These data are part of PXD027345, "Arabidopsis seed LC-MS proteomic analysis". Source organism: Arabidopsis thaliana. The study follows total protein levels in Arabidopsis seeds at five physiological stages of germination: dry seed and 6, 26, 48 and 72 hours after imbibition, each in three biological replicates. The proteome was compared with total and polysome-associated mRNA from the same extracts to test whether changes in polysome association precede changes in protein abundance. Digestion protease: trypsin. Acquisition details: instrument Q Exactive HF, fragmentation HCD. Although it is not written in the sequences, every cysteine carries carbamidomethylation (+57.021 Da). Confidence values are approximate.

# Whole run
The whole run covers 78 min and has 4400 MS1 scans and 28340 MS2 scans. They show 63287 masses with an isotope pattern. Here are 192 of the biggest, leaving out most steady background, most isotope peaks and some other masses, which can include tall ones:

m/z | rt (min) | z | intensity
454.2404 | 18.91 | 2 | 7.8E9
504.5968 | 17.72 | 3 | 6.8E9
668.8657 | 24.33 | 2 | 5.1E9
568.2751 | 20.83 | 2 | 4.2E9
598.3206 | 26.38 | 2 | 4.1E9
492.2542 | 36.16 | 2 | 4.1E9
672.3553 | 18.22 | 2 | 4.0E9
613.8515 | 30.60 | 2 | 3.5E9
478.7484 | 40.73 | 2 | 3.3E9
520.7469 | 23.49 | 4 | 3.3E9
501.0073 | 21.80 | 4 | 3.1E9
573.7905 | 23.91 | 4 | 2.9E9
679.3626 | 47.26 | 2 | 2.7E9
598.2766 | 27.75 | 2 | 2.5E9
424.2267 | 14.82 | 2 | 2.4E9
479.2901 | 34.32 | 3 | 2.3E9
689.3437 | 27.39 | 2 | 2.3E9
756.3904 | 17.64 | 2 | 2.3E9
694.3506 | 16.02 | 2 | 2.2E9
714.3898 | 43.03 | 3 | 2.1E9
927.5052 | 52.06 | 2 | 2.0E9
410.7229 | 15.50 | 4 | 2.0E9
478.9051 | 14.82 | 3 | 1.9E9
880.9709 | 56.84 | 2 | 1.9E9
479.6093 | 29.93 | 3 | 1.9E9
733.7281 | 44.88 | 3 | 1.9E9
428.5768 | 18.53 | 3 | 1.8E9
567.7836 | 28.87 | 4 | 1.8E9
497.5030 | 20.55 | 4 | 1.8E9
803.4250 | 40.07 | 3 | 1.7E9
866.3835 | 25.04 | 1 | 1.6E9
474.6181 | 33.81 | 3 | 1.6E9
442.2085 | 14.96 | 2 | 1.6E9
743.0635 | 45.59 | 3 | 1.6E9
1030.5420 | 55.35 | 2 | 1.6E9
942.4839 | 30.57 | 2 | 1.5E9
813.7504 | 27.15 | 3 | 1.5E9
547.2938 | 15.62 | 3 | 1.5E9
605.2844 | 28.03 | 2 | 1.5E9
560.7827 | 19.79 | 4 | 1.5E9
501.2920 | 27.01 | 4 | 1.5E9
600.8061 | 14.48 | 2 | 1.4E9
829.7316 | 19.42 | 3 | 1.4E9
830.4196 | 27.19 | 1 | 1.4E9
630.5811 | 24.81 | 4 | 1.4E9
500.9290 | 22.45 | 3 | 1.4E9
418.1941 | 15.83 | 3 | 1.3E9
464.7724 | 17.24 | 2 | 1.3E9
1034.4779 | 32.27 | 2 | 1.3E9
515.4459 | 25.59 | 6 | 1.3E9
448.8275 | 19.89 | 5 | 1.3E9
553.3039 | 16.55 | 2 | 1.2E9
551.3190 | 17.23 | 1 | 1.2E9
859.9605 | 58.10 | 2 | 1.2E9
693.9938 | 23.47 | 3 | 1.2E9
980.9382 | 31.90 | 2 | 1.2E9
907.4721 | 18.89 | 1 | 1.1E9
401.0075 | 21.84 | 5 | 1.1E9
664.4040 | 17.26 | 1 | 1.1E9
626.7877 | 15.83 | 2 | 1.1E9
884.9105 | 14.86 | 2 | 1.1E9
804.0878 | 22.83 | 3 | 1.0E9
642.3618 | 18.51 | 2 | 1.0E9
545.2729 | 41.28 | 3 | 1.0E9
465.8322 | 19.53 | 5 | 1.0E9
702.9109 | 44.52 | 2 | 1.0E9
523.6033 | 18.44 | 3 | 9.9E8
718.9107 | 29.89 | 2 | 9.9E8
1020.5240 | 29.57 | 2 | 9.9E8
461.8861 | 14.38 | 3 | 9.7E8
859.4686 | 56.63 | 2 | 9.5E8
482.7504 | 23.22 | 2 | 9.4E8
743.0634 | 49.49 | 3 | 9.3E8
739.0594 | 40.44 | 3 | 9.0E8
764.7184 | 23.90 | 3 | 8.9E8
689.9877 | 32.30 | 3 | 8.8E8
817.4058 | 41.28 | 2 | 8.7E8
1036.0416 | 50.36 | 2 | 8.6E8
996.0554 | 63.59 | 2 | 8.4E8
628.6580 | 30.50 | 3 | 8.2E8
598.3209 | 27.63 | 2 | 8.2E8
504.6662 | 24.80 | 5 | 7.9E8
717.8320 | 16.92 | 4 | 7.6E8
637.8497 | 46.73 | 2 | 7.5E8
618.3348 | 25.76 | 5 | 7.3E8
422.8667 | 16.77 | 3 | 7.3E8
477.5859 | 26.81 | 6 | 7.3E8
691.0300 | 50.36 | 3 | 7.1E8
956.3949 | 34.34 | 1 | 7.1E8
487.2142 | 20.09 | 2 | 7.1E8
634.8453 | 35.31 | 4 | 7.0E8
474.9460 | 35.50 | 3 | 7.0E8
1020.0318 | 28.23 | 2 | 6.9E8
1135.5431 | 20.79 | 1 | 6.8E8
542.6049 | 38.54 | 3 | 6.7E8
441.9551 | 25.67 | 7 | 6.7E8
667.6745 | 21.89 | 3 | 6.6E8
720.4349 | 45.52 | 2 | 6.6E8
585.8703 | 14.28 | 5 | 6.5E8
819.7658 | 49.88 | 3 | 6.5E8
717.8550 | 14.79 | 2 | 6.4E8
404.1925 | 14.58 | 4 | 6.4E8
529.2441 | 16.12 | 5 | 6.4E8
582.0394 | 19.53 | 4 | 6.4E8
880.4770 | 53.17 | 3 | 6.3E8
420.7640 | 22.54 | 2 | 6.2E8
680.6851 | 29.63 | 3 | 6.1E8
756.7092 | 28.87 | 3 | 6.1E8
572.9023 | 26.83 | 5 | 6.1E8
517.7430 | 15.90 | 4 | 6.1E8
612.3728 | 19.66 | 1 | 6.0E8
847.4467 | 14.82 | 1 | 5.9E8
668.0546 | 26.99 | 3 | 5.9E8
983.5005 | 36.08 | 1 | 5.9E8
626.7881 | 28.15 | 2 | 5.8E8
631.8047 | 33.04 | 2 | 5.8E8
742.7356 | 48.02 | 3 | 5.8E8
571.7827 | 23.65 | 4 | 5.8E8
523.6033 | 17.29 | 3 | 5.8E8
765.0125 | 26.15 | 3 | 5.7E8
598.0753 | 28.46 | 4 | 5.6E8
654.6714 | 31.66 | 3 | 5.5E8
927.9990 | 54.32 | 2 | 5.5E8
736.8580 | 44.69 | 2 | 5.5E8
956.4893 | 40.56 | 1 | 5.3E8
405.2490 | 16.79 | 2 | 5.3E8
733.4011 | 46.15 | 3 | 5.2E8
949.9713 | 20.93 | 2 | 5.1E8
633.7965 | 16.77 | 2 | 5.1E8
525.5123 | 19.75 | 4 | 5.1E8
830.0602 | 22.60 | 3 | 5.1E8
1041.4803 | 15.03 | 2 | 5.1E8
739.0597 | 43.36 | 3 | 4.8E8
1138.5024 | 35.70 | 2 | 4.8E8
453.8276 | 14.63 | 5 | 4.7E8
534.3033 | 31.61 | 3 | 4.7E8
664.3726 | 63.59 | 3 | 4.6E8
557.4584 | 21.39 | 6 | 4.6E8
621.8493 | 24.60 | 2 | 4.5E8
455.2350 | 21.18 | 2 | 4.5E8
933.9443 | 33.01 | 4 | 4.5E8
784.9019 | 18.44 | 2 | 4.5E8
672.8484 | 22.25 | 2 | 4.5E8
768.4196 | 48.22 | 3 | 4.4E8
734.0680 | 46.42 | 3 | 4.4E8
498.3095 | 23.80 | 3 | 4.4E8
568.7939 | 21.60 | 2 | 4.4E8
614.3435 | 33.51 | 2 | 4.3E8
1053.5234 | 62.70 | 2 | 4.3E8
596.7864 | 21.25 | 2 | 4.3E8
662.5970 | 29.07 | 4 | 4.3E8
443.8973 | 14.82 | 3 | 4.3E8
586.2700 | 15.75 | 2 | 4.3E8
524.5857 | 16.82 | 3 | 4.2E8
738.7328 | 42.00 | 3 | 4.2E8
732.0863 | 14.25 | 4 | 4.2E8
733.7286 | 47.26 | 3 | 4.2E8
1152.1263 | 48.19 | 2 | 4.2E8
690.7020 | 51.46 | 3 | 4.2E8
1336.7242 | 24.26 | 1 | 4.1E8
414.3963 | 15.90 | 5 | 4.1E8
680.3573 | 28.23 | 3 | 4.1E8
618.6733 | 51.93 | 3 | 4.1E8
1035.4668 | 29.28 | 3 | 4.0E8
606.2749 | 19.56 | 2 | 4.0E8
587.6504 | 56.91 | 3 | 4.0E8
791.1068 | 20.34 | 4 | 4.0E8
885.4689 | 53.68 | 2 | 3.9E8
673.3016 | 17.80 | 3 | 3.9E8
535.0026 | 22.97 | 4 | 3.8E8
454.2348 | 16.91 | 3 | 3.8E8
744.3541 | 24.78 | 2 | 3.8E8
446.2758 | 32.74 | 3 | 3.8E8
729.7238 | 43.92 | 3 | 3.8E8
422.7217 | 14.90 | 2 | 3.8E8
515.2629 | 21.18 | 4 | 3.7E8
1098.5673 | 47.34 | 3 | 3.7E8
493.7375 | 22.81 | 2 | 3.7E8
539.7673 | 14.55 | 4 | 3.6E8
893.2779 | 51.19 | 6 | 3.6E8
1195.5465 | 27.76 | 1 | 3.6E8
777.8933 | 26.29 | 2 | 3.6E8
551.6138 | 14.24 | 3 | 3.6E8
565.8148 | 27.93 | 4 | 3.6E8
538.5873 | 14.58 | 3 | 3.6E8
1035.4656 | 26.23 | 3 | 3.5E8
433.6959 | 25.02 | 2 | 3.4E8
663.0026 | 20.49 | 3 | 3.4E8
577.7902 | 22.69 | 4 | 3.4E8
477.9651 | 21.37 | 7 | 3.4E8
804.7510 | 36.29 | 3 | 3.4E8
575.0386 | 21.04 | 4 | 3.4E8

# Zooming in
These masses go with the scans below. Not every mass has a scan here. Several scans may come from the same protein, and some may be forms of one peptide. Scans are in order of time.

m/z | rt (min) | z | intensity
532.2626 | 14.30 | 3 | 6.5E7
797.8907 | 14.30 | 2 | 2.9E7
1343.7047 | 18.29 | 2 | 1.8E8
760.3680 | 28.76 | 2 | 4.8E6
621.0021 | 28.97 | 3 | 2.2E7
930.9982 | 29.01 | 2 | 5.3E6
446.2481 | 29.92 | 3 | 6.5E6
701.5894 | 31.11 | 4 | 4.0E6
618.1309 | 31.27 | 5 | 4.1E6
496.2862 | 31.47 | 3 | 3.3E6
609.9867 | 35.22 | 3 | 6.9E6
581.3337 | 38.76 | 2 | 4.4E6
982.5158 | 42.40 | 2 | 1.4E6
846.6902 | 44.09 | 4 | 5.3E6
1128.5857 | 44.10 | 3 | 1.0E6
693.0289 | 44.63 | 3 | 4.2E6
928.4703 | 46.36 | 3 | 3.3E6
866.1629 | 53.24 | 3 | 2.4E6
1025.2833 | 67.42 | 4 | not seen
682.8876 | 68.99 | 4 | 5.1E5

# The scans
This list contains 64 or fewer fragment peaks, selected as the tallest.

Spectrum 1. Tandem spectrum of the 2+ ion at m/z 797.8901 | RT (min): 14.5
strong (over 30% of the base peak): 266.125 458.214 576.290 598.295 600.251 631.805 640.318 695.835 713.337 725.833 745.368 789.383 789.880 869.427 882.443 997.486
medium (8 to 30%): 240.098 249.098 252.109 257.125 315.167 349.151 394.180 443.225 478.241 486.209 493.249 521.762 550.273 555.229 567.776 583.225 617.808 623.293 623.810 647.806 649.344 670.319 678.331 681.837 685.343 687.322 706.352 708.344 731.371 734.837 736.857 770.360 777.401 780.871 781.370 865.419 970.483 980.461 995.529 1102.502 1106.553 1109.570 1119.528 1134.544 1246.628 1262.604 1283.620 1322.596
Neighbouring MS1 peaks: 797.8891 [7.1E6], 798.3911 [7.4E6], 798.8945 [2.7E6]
Ion assignments: 252.11 is internal-HN, 257.13 is internal-QQ, 266.13 is internal-QH, 315.17 is y3-H2O+, 349.15 is b3+, 394.18 is internal-QHQ, 443.23 is y4-H2O+, 458.21 is a4+, 486.21 is b4+, 493.25 is internal-QHNI, 567.78 is b10++, 583.23 is b5-NH3+, 598.30 is y5+, 600.25 is b5+, 623.29 is b11-NH3++, 631.81 is b11++, 685.34 is a6+, 687.32 is b12-NH3++, 695.84 is b12++, 708.34 is y6-H2O+, 713.34 is b6+, 736.86 is b13-NH3++, 745.37 is b13++, 770.36 is b7+, 789.38 is prec-NH3++, 789.88 is prec-NH3++ iso1, 865.42 is y8-NH3+, 869.43 is b8+, 882.44 is y8+, 980.46 is b9-NH3+, 995.53 is y9+, 997.49 is b9+, 1106.55 is a10+, 1109.57 is y10+, 1134.54 is b10+, 1246.63 is y11+, 1262.60 is b11+
Leading candidate: YGQHNIGVQHQQVS, probability 99%

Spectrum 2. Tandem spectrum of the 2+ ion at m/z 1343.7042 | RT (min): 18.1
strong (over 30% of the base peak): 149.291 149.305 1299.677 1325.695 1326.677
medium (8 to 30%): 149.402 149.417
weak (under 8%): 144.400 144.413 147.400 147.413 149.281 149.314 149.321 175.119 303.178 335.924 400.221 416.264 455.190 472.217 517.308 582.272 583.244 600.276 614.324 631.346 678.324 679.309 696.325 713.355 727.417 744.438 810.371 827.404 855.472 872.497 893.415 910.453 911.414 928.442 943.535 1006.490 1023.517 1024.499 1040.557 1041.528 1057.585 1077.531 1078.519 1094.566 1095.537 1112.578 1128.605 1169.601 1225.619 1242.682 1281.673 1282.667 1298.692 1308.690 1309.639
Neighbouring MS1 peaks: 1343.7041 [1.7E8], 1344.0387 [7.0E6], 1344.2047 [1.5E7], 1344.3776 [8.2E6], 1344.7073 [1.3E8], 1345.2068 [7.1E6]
Ion assignments: no ion series assigned
Leading candidate: no confident match

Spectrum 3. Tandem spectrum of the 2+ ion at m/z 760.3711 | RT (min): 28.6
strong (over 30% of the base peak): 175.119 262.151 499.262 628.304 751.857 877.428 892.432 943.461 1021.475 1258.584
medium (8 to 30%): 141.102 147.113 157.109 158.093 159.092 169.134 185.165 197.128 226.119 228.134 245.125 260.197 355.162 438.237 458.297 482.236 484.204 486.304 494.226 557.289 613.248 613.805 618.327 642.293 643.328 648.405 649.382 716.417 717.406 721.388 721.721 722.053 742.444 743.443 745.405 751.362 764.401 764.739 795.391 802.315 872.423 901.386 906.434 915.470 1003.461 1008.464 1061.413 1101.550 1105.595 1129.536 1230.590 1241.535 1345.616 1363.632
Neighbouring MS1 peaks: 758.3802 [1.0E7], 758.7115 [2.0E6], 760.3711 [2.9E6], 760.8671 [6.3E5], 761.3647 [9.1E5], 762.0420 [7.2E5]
Ion assignments: 157.11 is y1-H2O+, 158.09 is y1-NH3+, 159.09 is imm. W, 175.12 is y1+, 228.13 is internal-GGI, 245.13 is y2-NH3+, 262.15 is y2+, 482.24 is b5-NH3+, 499.26 is b5+, 628.30 is b6+, 751.36 is prec-H2O++, 751.86 is prec-NH3++, 872.42 is b8+, 892.43 is y7+, 915.47 is a9+, 943.46 is b9+, 1003.46 is y8-H2O+, 1021.48 is y8+, 1101.55 is a10+, 1129.54 is b10+, 1230.59 is a11+, 1258.58 is b11+, 1345.62 is b12+, 1363.63 is y12+
Leading candidate: RGGIDEPFAWESR, probability 99%

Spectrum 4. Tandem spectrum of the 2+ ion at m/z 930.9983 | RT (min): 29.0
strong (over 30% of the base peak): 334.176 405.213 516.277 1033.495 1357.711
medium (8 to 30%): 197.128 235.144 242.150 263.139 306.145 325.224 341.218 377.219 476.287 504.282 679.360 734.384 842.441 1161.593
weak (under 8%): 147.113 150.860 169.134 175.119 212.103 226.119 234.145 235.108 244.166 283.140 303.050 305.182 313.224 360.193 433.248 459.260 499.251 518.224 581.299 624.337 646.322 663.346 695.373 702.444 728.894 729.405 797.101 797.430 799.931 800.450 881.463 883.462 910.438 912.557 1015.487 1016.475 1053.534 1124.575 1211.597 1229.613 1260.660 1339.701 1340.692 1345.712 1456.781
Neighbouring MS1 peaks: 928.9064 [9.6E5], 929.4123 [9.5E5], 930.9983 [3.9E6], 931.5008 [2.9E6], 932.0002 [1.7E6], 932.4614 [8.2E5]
Ion assignments: 147.11 is y1+, 169.13 is internal-VP-CO, 197.13 is internal-VP, 212.10 is internal-PN, 234.15 is y2+, 235.11 is internal-YA, 235.14 is a2+, 242.15 is internal-AAV, 263.14 is b2+, 283.14 is internal-PNA, 305.18 is y3+, 306.15 is internal-YAA, 325.22 is internal-PVK, 334.18 is b3+, 377.22 is a4+, 405.21 is b4+, 476.29 is a5+, 499.25 is y5-NH3+, 504.28 is b5+, 516.28 is y5+, 518.22 is internal-PSDAF, 581.30 is y11++, 624.34 is internal-PVKPSD, 646.32 is y6-NH3+, 663.35 is y6+, 679.36 is y13++, 728.89 is y14++, 734.38 is y7+, 799.93 is y16++, 881.46 is y17++, 1015.49 is y10-H2O+, 1016.48 is y10-NH3+, 1033.50 is y10+, 1161.59 is y11+, 1260.66 is y12+, 1339.70 is y13-H2O+, 1340.69 is y13-NH3+, 1345.71 is b13+, 1357.71 is y13+, 1456.78 is y14+
Leading candidate: VYAAVPVKPSDAFPNASK, probability 99%

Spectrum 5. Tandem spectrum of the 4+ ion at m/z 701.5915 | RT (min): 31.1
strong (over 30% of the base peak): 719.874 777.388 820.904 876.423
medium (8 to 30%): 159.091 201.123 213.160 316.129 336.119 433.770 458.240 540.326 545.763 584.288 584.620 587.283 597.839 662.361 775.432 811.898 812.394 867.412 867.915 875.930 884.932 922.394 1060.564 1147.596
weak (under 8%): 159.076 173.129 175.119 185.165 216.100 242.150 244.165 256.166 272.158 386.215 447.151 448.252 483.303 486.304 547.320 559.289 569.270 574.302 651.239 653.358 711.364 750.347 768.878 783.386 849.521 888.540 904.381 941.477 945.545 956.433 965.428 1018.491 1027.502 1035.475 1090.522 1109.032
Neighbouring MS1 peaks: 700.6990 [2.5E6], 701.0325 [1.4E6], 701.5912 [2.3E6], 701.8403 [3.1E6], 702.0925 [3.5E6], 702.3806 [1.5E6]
Ion assignments: 159.08 is b2+, 159.09 is imm. W, 242.15 is internal-IQ, 244.17 is a3+, 272.16 is b3+, 316.13 is internal-WE, 336.12 is internal-YGD, 386.22 is y4+, 433.77 is y8++, 458.24 is b4+, 483.30 is y9++, 540.33 is y10++, 559.29 is a5+, 569.27 is b5-H2O+, 587.28 is b5+, 597.84 is y11++, 653.36 is y12-H2O++, 662.36 is y12++, 711.36 is y13-NH3++, 719.87 is y13++, 750.35 is b6+, 768.88 is y14-NH3++, 777.39 is y14++, 811.90 is y15-H2O++, 812.39 is y15-NH3++, 820.90 is y15++, 875.93 is y16-H2O++, 876.42 is y16-NH3++, 884.93 is y16++, 904.38 is b8-H2O+, 922.39 is b8+, 941.48 is y17++, 1018.49 is y19-H2O++, 1027.50 is y19++, 1035.48 is b9+, 1109.03 is y20++
Leading candidate: TGIWEYGDIQSDDEDNVPVRKPGRG, probability 99%

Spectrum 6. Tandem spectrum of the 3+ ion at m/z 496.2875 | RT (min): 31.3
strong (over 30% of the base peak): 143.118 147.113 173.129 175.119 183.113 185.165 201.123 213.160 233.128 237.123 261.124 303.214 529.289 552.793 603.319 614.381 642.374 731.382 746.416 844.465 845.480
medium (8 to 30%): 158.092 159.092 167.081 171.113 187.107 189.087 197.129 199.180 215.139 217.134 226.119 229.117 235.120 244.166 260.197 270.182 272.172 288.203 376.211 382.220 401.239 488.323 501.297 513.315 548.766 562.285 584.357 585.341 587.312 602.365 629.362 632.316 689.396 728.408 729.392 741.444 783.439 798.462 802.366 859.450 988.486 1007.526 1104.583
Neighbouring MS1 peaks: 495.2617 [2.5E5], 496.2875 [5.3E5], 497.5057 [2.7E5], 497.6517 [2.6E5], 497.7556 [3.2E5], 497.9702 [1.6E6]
Ion assignments: 158.09 is y1-NH3+, 175.12 is y1+, 185.17 is a2+, 213.16 is b2+, 270.18 is b3+, 303.21 is y2+, 552.79 is y9++, 603.32 is y5+, 731.38 is y6+, 844.47 is y7+, 1007.53 is y8+, 1104.58 is y9+
Leading candidate: VLGLPYLQGQDKR, probability 99%

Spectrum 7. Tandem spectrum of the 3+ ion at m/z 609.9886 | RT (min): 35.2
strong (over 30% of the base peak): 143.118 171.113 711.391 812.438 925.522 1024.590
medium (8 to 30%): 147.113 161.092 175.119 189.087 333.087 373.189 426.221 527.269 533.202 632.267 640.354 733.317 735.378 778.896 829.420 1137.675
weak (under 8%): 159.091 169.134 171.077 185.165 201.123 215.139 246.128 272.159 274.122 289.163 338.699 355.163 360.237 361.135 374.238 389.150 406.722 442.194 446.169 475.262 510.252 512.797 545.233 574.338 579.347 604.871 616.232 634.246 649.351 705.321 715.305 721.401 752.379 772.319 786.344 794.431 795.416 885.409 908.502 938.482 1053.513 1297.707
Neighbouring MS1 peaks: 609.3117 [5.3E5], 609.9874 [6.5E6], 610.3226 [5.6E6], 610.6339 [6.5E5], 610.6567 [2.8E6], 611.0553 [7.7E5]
Ion assignments: 143.12 is a2+, 161.09 is internal-TS-CO, 171.08 is internal-TS-H2O, 171.11 is b2+, 175.12 is y1+, 189.09 is internal-TS, 201.12 is internal-VT, 215.14 is internal-IT, 246.13 is internal-CL-CO, 272.16 is b3+, 274.12 is internal-CL, 289.16 is y2+, 333.09 is internal-GDC, 361.14 is internal-TSGD, 373.19 is internal-CLV, 389.15 is internal-DCL, 406.72 is y7++, 426.22 is y3+, 446.17 is internal-GDCL, 512.80 is y9++, 527.27 is y4+, 640.35 is y5+, 649.35 is y11++, 711.39 is y6+, 735.38 is y13++, 778.90 is y14++, 786.34 is b8-H2O+, 794.43 is y7-H2O+, 795.42 is y7-NH3+, 812.44 is y7+, 829.42 is y15++, 885.41 is b9-H2O+, 908.50 is y8-NH3+, 925.52 is y8+, 1024.59 is y9+, 1137.68 is y10+, 1297.71 is y11+
Leading candidate: AVTSGDCLVITALTHNR, probability 99%

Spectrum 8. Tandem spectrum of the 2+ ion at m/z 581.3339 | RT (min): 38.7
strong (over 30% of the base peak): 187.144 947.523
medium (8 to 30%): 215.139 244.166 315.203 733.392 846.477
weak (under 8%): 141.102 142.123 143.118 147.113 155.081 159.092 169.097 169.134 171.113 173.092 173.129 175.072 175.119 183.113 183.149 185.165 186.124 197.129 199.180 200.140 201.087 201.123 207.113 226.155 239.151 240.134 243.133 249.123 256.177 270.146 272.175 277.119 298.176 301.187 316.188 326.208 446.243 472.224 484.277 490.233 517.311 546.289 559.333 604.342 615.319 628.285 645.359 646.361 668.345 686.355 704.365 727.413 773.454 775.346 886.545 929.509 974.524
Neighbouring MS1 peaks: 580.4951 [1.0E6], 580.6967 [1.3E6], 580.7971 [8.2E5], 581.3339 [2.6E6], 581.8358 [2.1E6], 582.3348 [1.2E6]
Ion assignments: 141.10 is internal-AP-CO, 147.11 is y1+, 169.10 is internal-AP, 173.13 is internal-LS-CO, 175.07 is internal-SS, 183.11 is internal-LS-H2O, 187.14 is a2+, 197.13 is b2-H2O+, 201.12 is internal-LS, 215.14 is b2+, 226.16 is y2-H2O+, 244.17 is y2+, 298.18 is b3-H2O+, 315.20 is y3+, 316.19 is b3+, 446.24 is y4+, 559.33 is y5+, 646.36 is y6+, 733.39 is y7+, 846.48 is y8+, 929.51 is y9-H2O+, 947.52 is y9+
Leading candidate: TITLSSLMAPK, probability 99%

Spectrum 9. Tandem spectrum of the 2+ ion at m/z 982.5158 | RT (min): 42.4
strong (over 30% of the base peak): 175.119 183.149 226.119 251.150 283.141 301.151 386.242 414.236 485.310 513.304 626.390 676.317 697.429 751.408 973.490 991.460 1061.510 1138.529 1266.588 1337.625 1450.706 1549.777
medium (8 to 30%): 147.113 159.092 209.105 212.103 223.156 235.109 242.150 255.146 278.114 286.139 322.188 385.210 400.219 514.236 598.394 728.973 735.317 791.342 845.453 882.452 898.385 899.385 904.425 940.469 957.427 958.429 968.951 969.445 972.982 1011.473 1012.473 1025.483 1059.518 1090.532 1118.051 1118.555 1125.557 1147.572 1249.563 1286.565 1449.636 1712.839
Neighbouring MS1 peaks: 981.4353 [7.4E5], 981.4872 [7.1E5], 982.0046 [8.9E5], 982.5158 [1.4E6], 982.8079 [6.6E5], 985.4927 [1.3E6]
Ion assignments: 159.09 is imm. W, 175.12 is y1+, 235.11 is internal-FS, 283.14 is b3-H2O+, 286.14 is internal-GDI, 301.15 is b3+, 385.21 is internal-GDIV, 386.24 is a4+, 414.24 is b4+, 485.31 is a5+, 513.30 is b5+, 598.39 is a6+, 626.39 is b6+, 676.32 is y5+, 697.43 is b7+, 791.34 is y6+, 904.43 is y7+, 973.49 is prec-NH3++, 991.46 is y8+, 1138.53 is y9+, 1249.56 is y10-NH3+, 1266.59 is y10+, 1337.63 is y11+, 1450.71 is y12+, 1549.78 is y13+
Leading candidate: KGDIVLAQFSLDNSWNR via the M+1 peak, probability 99%

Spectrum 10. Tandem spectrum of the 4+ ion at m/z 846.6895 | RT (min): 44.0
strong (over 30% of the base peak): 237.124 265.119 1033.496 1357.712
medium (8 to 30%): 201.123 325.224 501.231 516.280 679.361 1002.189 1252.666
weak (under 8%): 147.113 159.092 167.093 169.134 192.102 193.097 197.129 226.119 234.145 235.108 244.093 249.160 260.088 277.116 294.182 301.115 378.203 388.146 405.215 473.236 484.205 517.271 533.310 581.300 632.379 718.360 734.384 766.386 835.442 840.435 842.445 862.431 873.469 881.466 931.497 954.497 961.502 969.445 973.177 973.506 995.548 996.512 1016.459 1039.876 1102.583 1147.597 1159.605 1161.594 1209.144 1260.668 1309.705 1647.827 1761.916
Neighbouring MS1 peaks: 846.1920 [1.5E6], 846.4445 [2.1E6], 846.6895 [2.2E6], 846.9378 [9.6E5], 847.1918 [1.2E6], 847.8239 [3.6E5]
Ion assignments: 147.11 is y1+, 169.13 is internal-VP-CO, 197.13 is internal-VP, 201.12 is internal-IS, 234.15 is y2+, 235.11 is internal-YA, 237.12 is a2+, 244.09 is internal-DQ, 260.09 is internal-SGD, 265.12 is b2+, 301.12 is internal-GDQ, 325.22 is internal-PVK, 378.20 is b3+, 388.15 is internal-SGDQ, 405.22 is internal-VYAA, 516.28 is y5+, 581.30 is y11++, 679.36 is y13++, 734.38 is y7+, 835.44 is y24+++, 881.47 is y17++, 973.18 is y28+++, 973.51 is y28+++ iso1, 1002.19 is y29+++, 1033.50 is y10+, 1039.88 is y30+++, 1159.61 is y22++, 1161.59 is y11+, 1209.14 is y23++, 1252.67 is y24++, 1260.67 is y12+, 1357.71 is y13+, 1761.92 is y17+
Leading candidate: TYISGDQLSVDDVKVYAAVPVKPSDAFPNASK via the M+2 peak, probability 85%; alternatively another sequence or form, probability 15%

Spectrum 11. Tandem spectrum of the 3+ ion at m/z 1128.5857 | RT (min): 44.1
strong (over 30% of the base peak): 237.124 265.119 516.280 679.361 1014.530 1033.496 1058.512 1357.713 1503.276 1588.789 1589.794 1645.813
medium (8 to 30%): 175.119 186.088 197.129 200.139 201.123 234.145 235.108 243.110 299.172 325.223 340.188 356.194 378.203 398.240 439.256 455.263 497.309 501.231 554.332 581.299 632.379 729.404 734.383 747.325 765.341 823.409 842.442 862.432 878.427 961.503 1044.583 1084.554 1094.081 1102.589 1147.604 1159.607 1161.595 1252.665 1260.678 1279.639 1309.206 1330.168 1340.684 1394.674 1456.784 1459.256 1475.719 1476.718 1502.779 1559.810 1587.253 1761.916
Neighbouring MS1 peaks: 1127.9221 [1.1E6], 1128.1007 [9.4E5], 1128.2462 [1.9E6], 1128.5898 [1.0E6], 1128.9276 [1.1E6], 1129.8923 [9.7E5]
Ion assignments: 186.09 is internal-NA, 197.13 is internal-VP, 201.12 is internal-IS, 234.15 is y2+, 235.11 is internal-YA, 237.12 is a2+, 265.12 is b2+, 325.22 is internal-PVK, 378.20 is b3+, 516.28 is y5+, 581.30 is y11++, 679.36 is y13++, 734.38 is y7+, 747.33 is b7-H2O+, 765.34 is b7+, 878.43 is b8+, 1033.50 is y10+, 1044.58 is y20++, 1159.61 is y22++, 1161.60 is y11+, 1252.67 is y24++, 1309.21 is y25++, 1340.68 is y13-NH3+, 1357.71 is y13+, 1456.78 is y14+, 1459.26 is y28++, 1502.78 is y29++, 1503.28 is y29++ iso1, 1761.92 is y17+
Leading candidate: TYISGDQLSVDDVKVYAAVPVKPSDAFPNASK via the M+2 peak, probability 99%

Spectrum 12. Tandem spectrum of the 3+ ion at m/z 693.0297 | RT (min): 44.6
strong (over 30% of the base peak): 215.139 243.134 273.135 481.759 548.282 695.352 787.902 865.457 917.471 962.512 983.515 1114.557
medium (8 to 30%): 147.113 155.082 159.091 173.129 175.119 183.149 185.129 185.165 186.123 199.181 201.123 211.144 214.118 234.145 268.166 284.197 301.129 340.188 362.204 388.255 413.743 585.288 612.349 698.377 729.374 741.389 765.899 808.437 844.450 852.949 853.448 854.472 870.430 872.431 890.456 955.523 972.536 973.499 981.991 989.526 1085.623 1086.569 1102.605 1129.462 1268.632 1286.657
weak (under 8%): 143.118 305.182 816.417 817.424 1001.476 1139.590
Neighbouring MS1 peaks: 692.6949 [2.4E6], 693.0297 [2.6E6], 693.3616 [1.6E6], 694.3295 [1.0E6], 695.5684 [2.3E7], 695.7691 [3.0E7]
Ion assignments: 147.11 is y1+, 155.08 is internal-PG, 159.09 is imm. W, 215.14 is a2+, 234.15 is y2+, 243.13 is b2+, 268.17 is internal-PGL, 305.18 is y3+, 362.20 is y4+, 481.76 is y9++, 548.28 is y5+, 695.35 is y6+, 808.44 is y7+, 817.42 is y15++, 852.95 is y16++, 853.45 is y16++ iso1, 854.47 is b8+, 865.46 is y8+, 917.47 is y17++, 955.52 is a9+, 962.51 is y9+, 981.99 is y18++, 983.52 is b9+, 1086.57 is a10+, 1114.56 is b10+, 1268.63 is b12+
Leading candidate: LEEAVRGVEMPGLFWGASK via the M+1 peak, probability 99%

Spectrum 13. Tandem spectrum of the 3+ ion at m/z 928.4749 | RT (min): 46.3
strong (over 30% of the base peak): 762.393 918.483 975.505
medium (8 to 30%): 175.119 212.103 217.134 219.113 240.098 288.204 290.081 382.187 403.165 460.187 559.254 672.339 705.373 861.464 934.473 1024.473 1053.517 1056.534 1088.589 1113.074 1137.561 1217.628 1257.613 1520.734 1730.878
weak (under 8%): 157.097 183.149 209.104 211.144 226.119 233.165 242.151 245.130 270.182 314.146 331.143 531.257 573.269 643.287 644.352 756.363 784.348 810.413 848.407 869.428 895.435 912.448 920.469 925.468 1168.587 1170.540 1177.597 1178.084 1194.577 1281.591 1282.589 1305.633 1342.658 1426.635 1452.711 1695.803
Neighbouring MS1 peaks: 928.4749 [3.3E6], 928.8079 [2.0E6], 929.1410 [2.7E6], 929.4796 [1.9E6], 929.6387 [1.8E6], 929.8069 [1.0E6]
Ion assignments: 157.10 is b2+, 175.12 is y1+, 183.15 is internal-LP-CO, 211.14 is internal-LP, 217.13 is internal-PF-CO, 245.13 is internal-PF, 270.18 is b3+, 288.20 is y2+, 290.08 is internal-CE, 331.14 is internal-GIC, 382.19 is internal-PFH, 403.17 is internal-ICE, 460.19 is internal-GICE, 531.26 is a5+, 559.25 is b5+, 672.34 is b6+, 705.37 is y6+, 762.39 is y7+, 848.41 is b15++, 861.46 is y8+, 918.48 is y9+, 925.47 is y18-H2O++, 934.47 is y18++, 975.51 is y10+, 1053.52 is b9+, 1056.53 is y20++, 1088.59 is y11+, 1113.07 is y21++, 1168.59 is y22-H2O++, 1177.60 is y22++, 1217.63 is y12+, 1257.61 is y23++, 1305.63 is y24-NH3++, 1342.66 is y25++, 1520.73 is y15+, 1695.80 is b15+, 1730.88 is y17+
Leading candidate: VGICELPFHPISSEEIGGVGGTCVIR, probability 99%

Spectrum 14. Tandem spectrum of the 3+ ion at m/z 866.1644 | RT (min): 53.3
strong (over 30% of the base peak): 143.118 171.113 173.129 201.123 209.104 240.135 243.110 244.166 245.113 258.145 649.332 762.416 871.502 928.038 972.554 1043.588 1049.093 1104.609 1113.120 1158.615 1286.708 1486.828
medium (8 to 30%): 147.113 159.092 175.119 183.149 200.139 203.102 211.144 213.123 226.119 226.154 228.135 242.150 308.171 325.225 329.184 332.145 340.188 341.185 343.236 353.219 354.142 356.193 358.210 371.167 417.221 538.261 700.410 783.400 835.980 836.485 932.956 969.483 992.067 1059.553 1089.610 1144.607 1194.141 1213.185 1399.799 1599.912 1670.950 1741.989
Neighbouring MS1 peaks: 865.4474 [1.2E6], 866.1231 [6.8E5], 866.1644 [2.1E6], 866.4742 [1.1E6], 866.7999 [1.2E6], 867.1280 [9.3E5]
Ion assignments: 143.12 is a2+, 147.11 is y1+, 171.11 is b2+, 173.13 is internal-SI-CO, 183.15 is internal-PI-CO, 201.12 is internal-SI, 211.14 is internal-PI, 226.15 is y2-H2O+, 240.14 is b3-H2O+, 242.15 is internal-IQ, 243.11 is internal-QN, 244.17 is y2+, 258.15 is b3+, 329.18 is internal-SIQ, 341.19 is y3-NH3+, 353.22 is b4-H2O+, 356.19 is internal-IQN, 358.21 is y3+, 371.17 is internal-QNQ, 649.33 is y6+, 762.42 is y7+, 835.98 is y16++, 836.49 is y16++ iso1, 871.50 is y17++, 928.04 is y18++, 972.55 is y9+, 992.07 is y19++, 1043.59 is y10+, 1049.09 is y20++, 1104.61 is y21-NH3++, 1113.12 is y21++, 1158.62 is y11+, 1213.19 is y23++, 1286.71 is y12+, 1399.80 is y13+, 1486.83 is y14+, 1599.91 is y15+, 1670.95 is y16+, 1741.99 is y17+
Leading candidate: VASIQNQLAALSLKDAPIIGSFNPK via the M+1 peak, probability 99%

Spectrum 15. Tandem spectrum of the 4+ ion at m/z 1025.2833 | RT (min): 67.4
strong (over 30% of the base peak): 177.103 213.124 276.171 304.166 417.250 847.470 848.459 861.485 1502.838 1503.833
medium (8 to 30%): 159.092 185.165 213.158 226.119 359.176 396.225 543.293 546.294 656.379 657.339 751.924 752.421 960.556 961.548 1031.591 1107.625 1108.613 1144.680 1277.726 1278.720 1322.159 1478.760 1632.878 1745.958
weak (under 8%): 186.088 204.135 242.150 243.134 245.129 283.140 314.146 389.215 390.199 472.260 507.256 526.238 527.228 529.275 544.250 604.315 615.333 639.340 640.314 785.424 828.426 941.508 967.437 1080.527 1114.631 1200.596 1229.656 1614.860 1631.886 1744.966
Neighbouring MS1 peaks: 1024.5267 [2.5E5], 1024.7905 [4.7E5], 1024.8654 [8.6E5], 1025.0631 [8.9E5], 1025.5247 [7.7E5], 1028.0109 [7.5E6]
Ion assignments: no ion series assigned
Leading candidate: none found

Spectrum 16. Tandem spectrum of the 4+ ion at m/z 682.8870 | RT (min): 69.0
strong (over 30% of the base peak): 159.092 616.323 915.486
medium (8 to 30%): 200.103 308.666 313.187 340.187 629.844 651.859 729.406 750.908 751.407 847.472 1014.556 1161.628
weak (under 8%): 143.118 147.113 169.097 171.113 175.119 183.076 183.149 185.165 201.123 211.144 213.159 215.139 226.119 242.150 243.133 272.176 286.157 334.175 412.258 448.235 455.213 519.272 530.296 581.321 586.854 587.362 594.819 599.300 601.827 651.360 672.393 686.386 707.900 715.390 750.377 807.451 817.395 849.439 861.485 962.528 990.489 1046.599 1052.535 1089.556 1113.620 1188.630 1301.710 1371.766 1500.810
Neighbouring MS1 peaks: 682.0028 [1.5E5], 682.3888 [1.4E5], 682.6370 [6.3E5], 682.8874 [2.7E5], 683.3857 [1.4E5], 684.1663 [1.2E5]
Ion assignments: 159.09 is imm. W, 169.10 is internal-PA, 175.12 is y1+, 183.08 is b2-NH3+, 183.15 is internal-PI-CO, 185.17 is internal-LV-CO, 200.10 is b2+, 211.14 is internal-PI, 213.16 is internal-LV, 215.14 is internal-IE-CO, 242.15 is internal-QL, 243.13 is internal-IE, 286.16 is internal-VW, 308.67 is y5++, 313.19 is b3+, 340.19 is internal-PIE, 412.26 is b4+, 448.24 is y3+, 455.21 is internal-DPIE, 519.27 is y4+, 581.32 is b11++, 599.30 is y5-NH3+, 616.32 is y5+, 629.84 is b12++, 686.39 is b13++, 729.41 is y6+, 750.91 is b14++, 751.41 is b14++ iso1, 807.45 is b15++, 915.49 is y7+, 1014.56 is y8+, 1046.60 is b10+, 1113.62 is y9+, 1161.63 is b11+, 1371.77 is b13+, 1500.81 is b14+
Leading candidate: AQLVVIAHDVDPIELVVWLPALCR via the M+2 peak, probability 99%

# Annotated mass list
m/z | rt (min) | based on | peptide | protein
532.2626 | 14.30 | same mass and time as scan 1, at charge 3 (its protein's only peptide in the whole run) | YGQHNIGVQHQQVS | OL3 (rests on one peptide)
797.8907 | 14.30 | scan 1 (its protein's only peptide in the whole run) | YGQHNIGVQHQQVS | OL3 (rests on one peptide)
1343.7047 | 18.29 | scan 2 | not assigned | -
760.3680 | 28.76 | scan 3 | RGGIDEPFAWESR | TSN2
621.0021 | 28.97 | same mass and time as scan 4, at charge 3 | VYAAVPVKPSDAFPNASK | At5g19510
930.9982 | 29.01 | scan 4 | VYAAVPVKPSDAFPNASK | At5g19510
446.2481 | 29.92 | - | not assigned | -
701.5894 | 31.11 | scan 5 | TGIWEYGDIQSDDEDNVPVRKPGRG | TSN2
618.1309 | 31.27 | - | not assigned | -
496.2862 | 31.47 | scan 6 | VLGLPYLQGQDKR | At1g47710
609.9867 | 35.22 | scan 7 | AVTSGDCLVITALTHNR | TSN2
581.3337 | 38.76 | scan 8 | TITLSSLMAPK | TSN2
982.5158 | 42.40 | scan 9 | KGDIVLAQFSLDNSWNR via the M+1 peak | TSN2
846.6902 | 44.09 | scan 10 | TYISGDQLSVDDVKVYAAVPVKPSDAFPNASK via the M+2 peak | At5g19510
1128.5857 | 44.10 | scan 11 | TYISGDQLSVDDVKVYAAVPVKPSDAFPNASK via the M+2 peak | At5g19510
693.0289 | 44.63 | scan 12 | LEEAVRGVEMPGLFWGASK via the M+1 peak | At5g19510
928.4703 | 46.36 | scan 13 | VGICELPFHPISSEEIGGVGGTCVIR | At3g24170
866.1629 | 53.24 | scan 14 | VASIQNQLAALSLKDAPIIGSFNPK via the M+1 peak | TSN2
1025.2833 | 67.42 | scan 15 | not assigned | -
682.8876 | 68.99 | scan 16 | AQLVVIAHDVDPIELVVWLPALCR via the M+2 peak | RPL7AB (or a close relative)

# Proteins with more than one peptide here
- Scans 3, 5, 7, 8, 9 and 14: 6 peptides of Ribonuclease TUDOR 2 (TSN2, Q9FLT0). These scans cover residues 18-34, 42-52, 56-68, 756-797 and 961-985 of its 985 residues.
- Scans 4, 10, 11 and 12: 3 peptides of Elongation factor 1-beta 2 (At5g19510, Q9SCX3). These scans cover residues 25-56 and 154-172 of its 224 residues.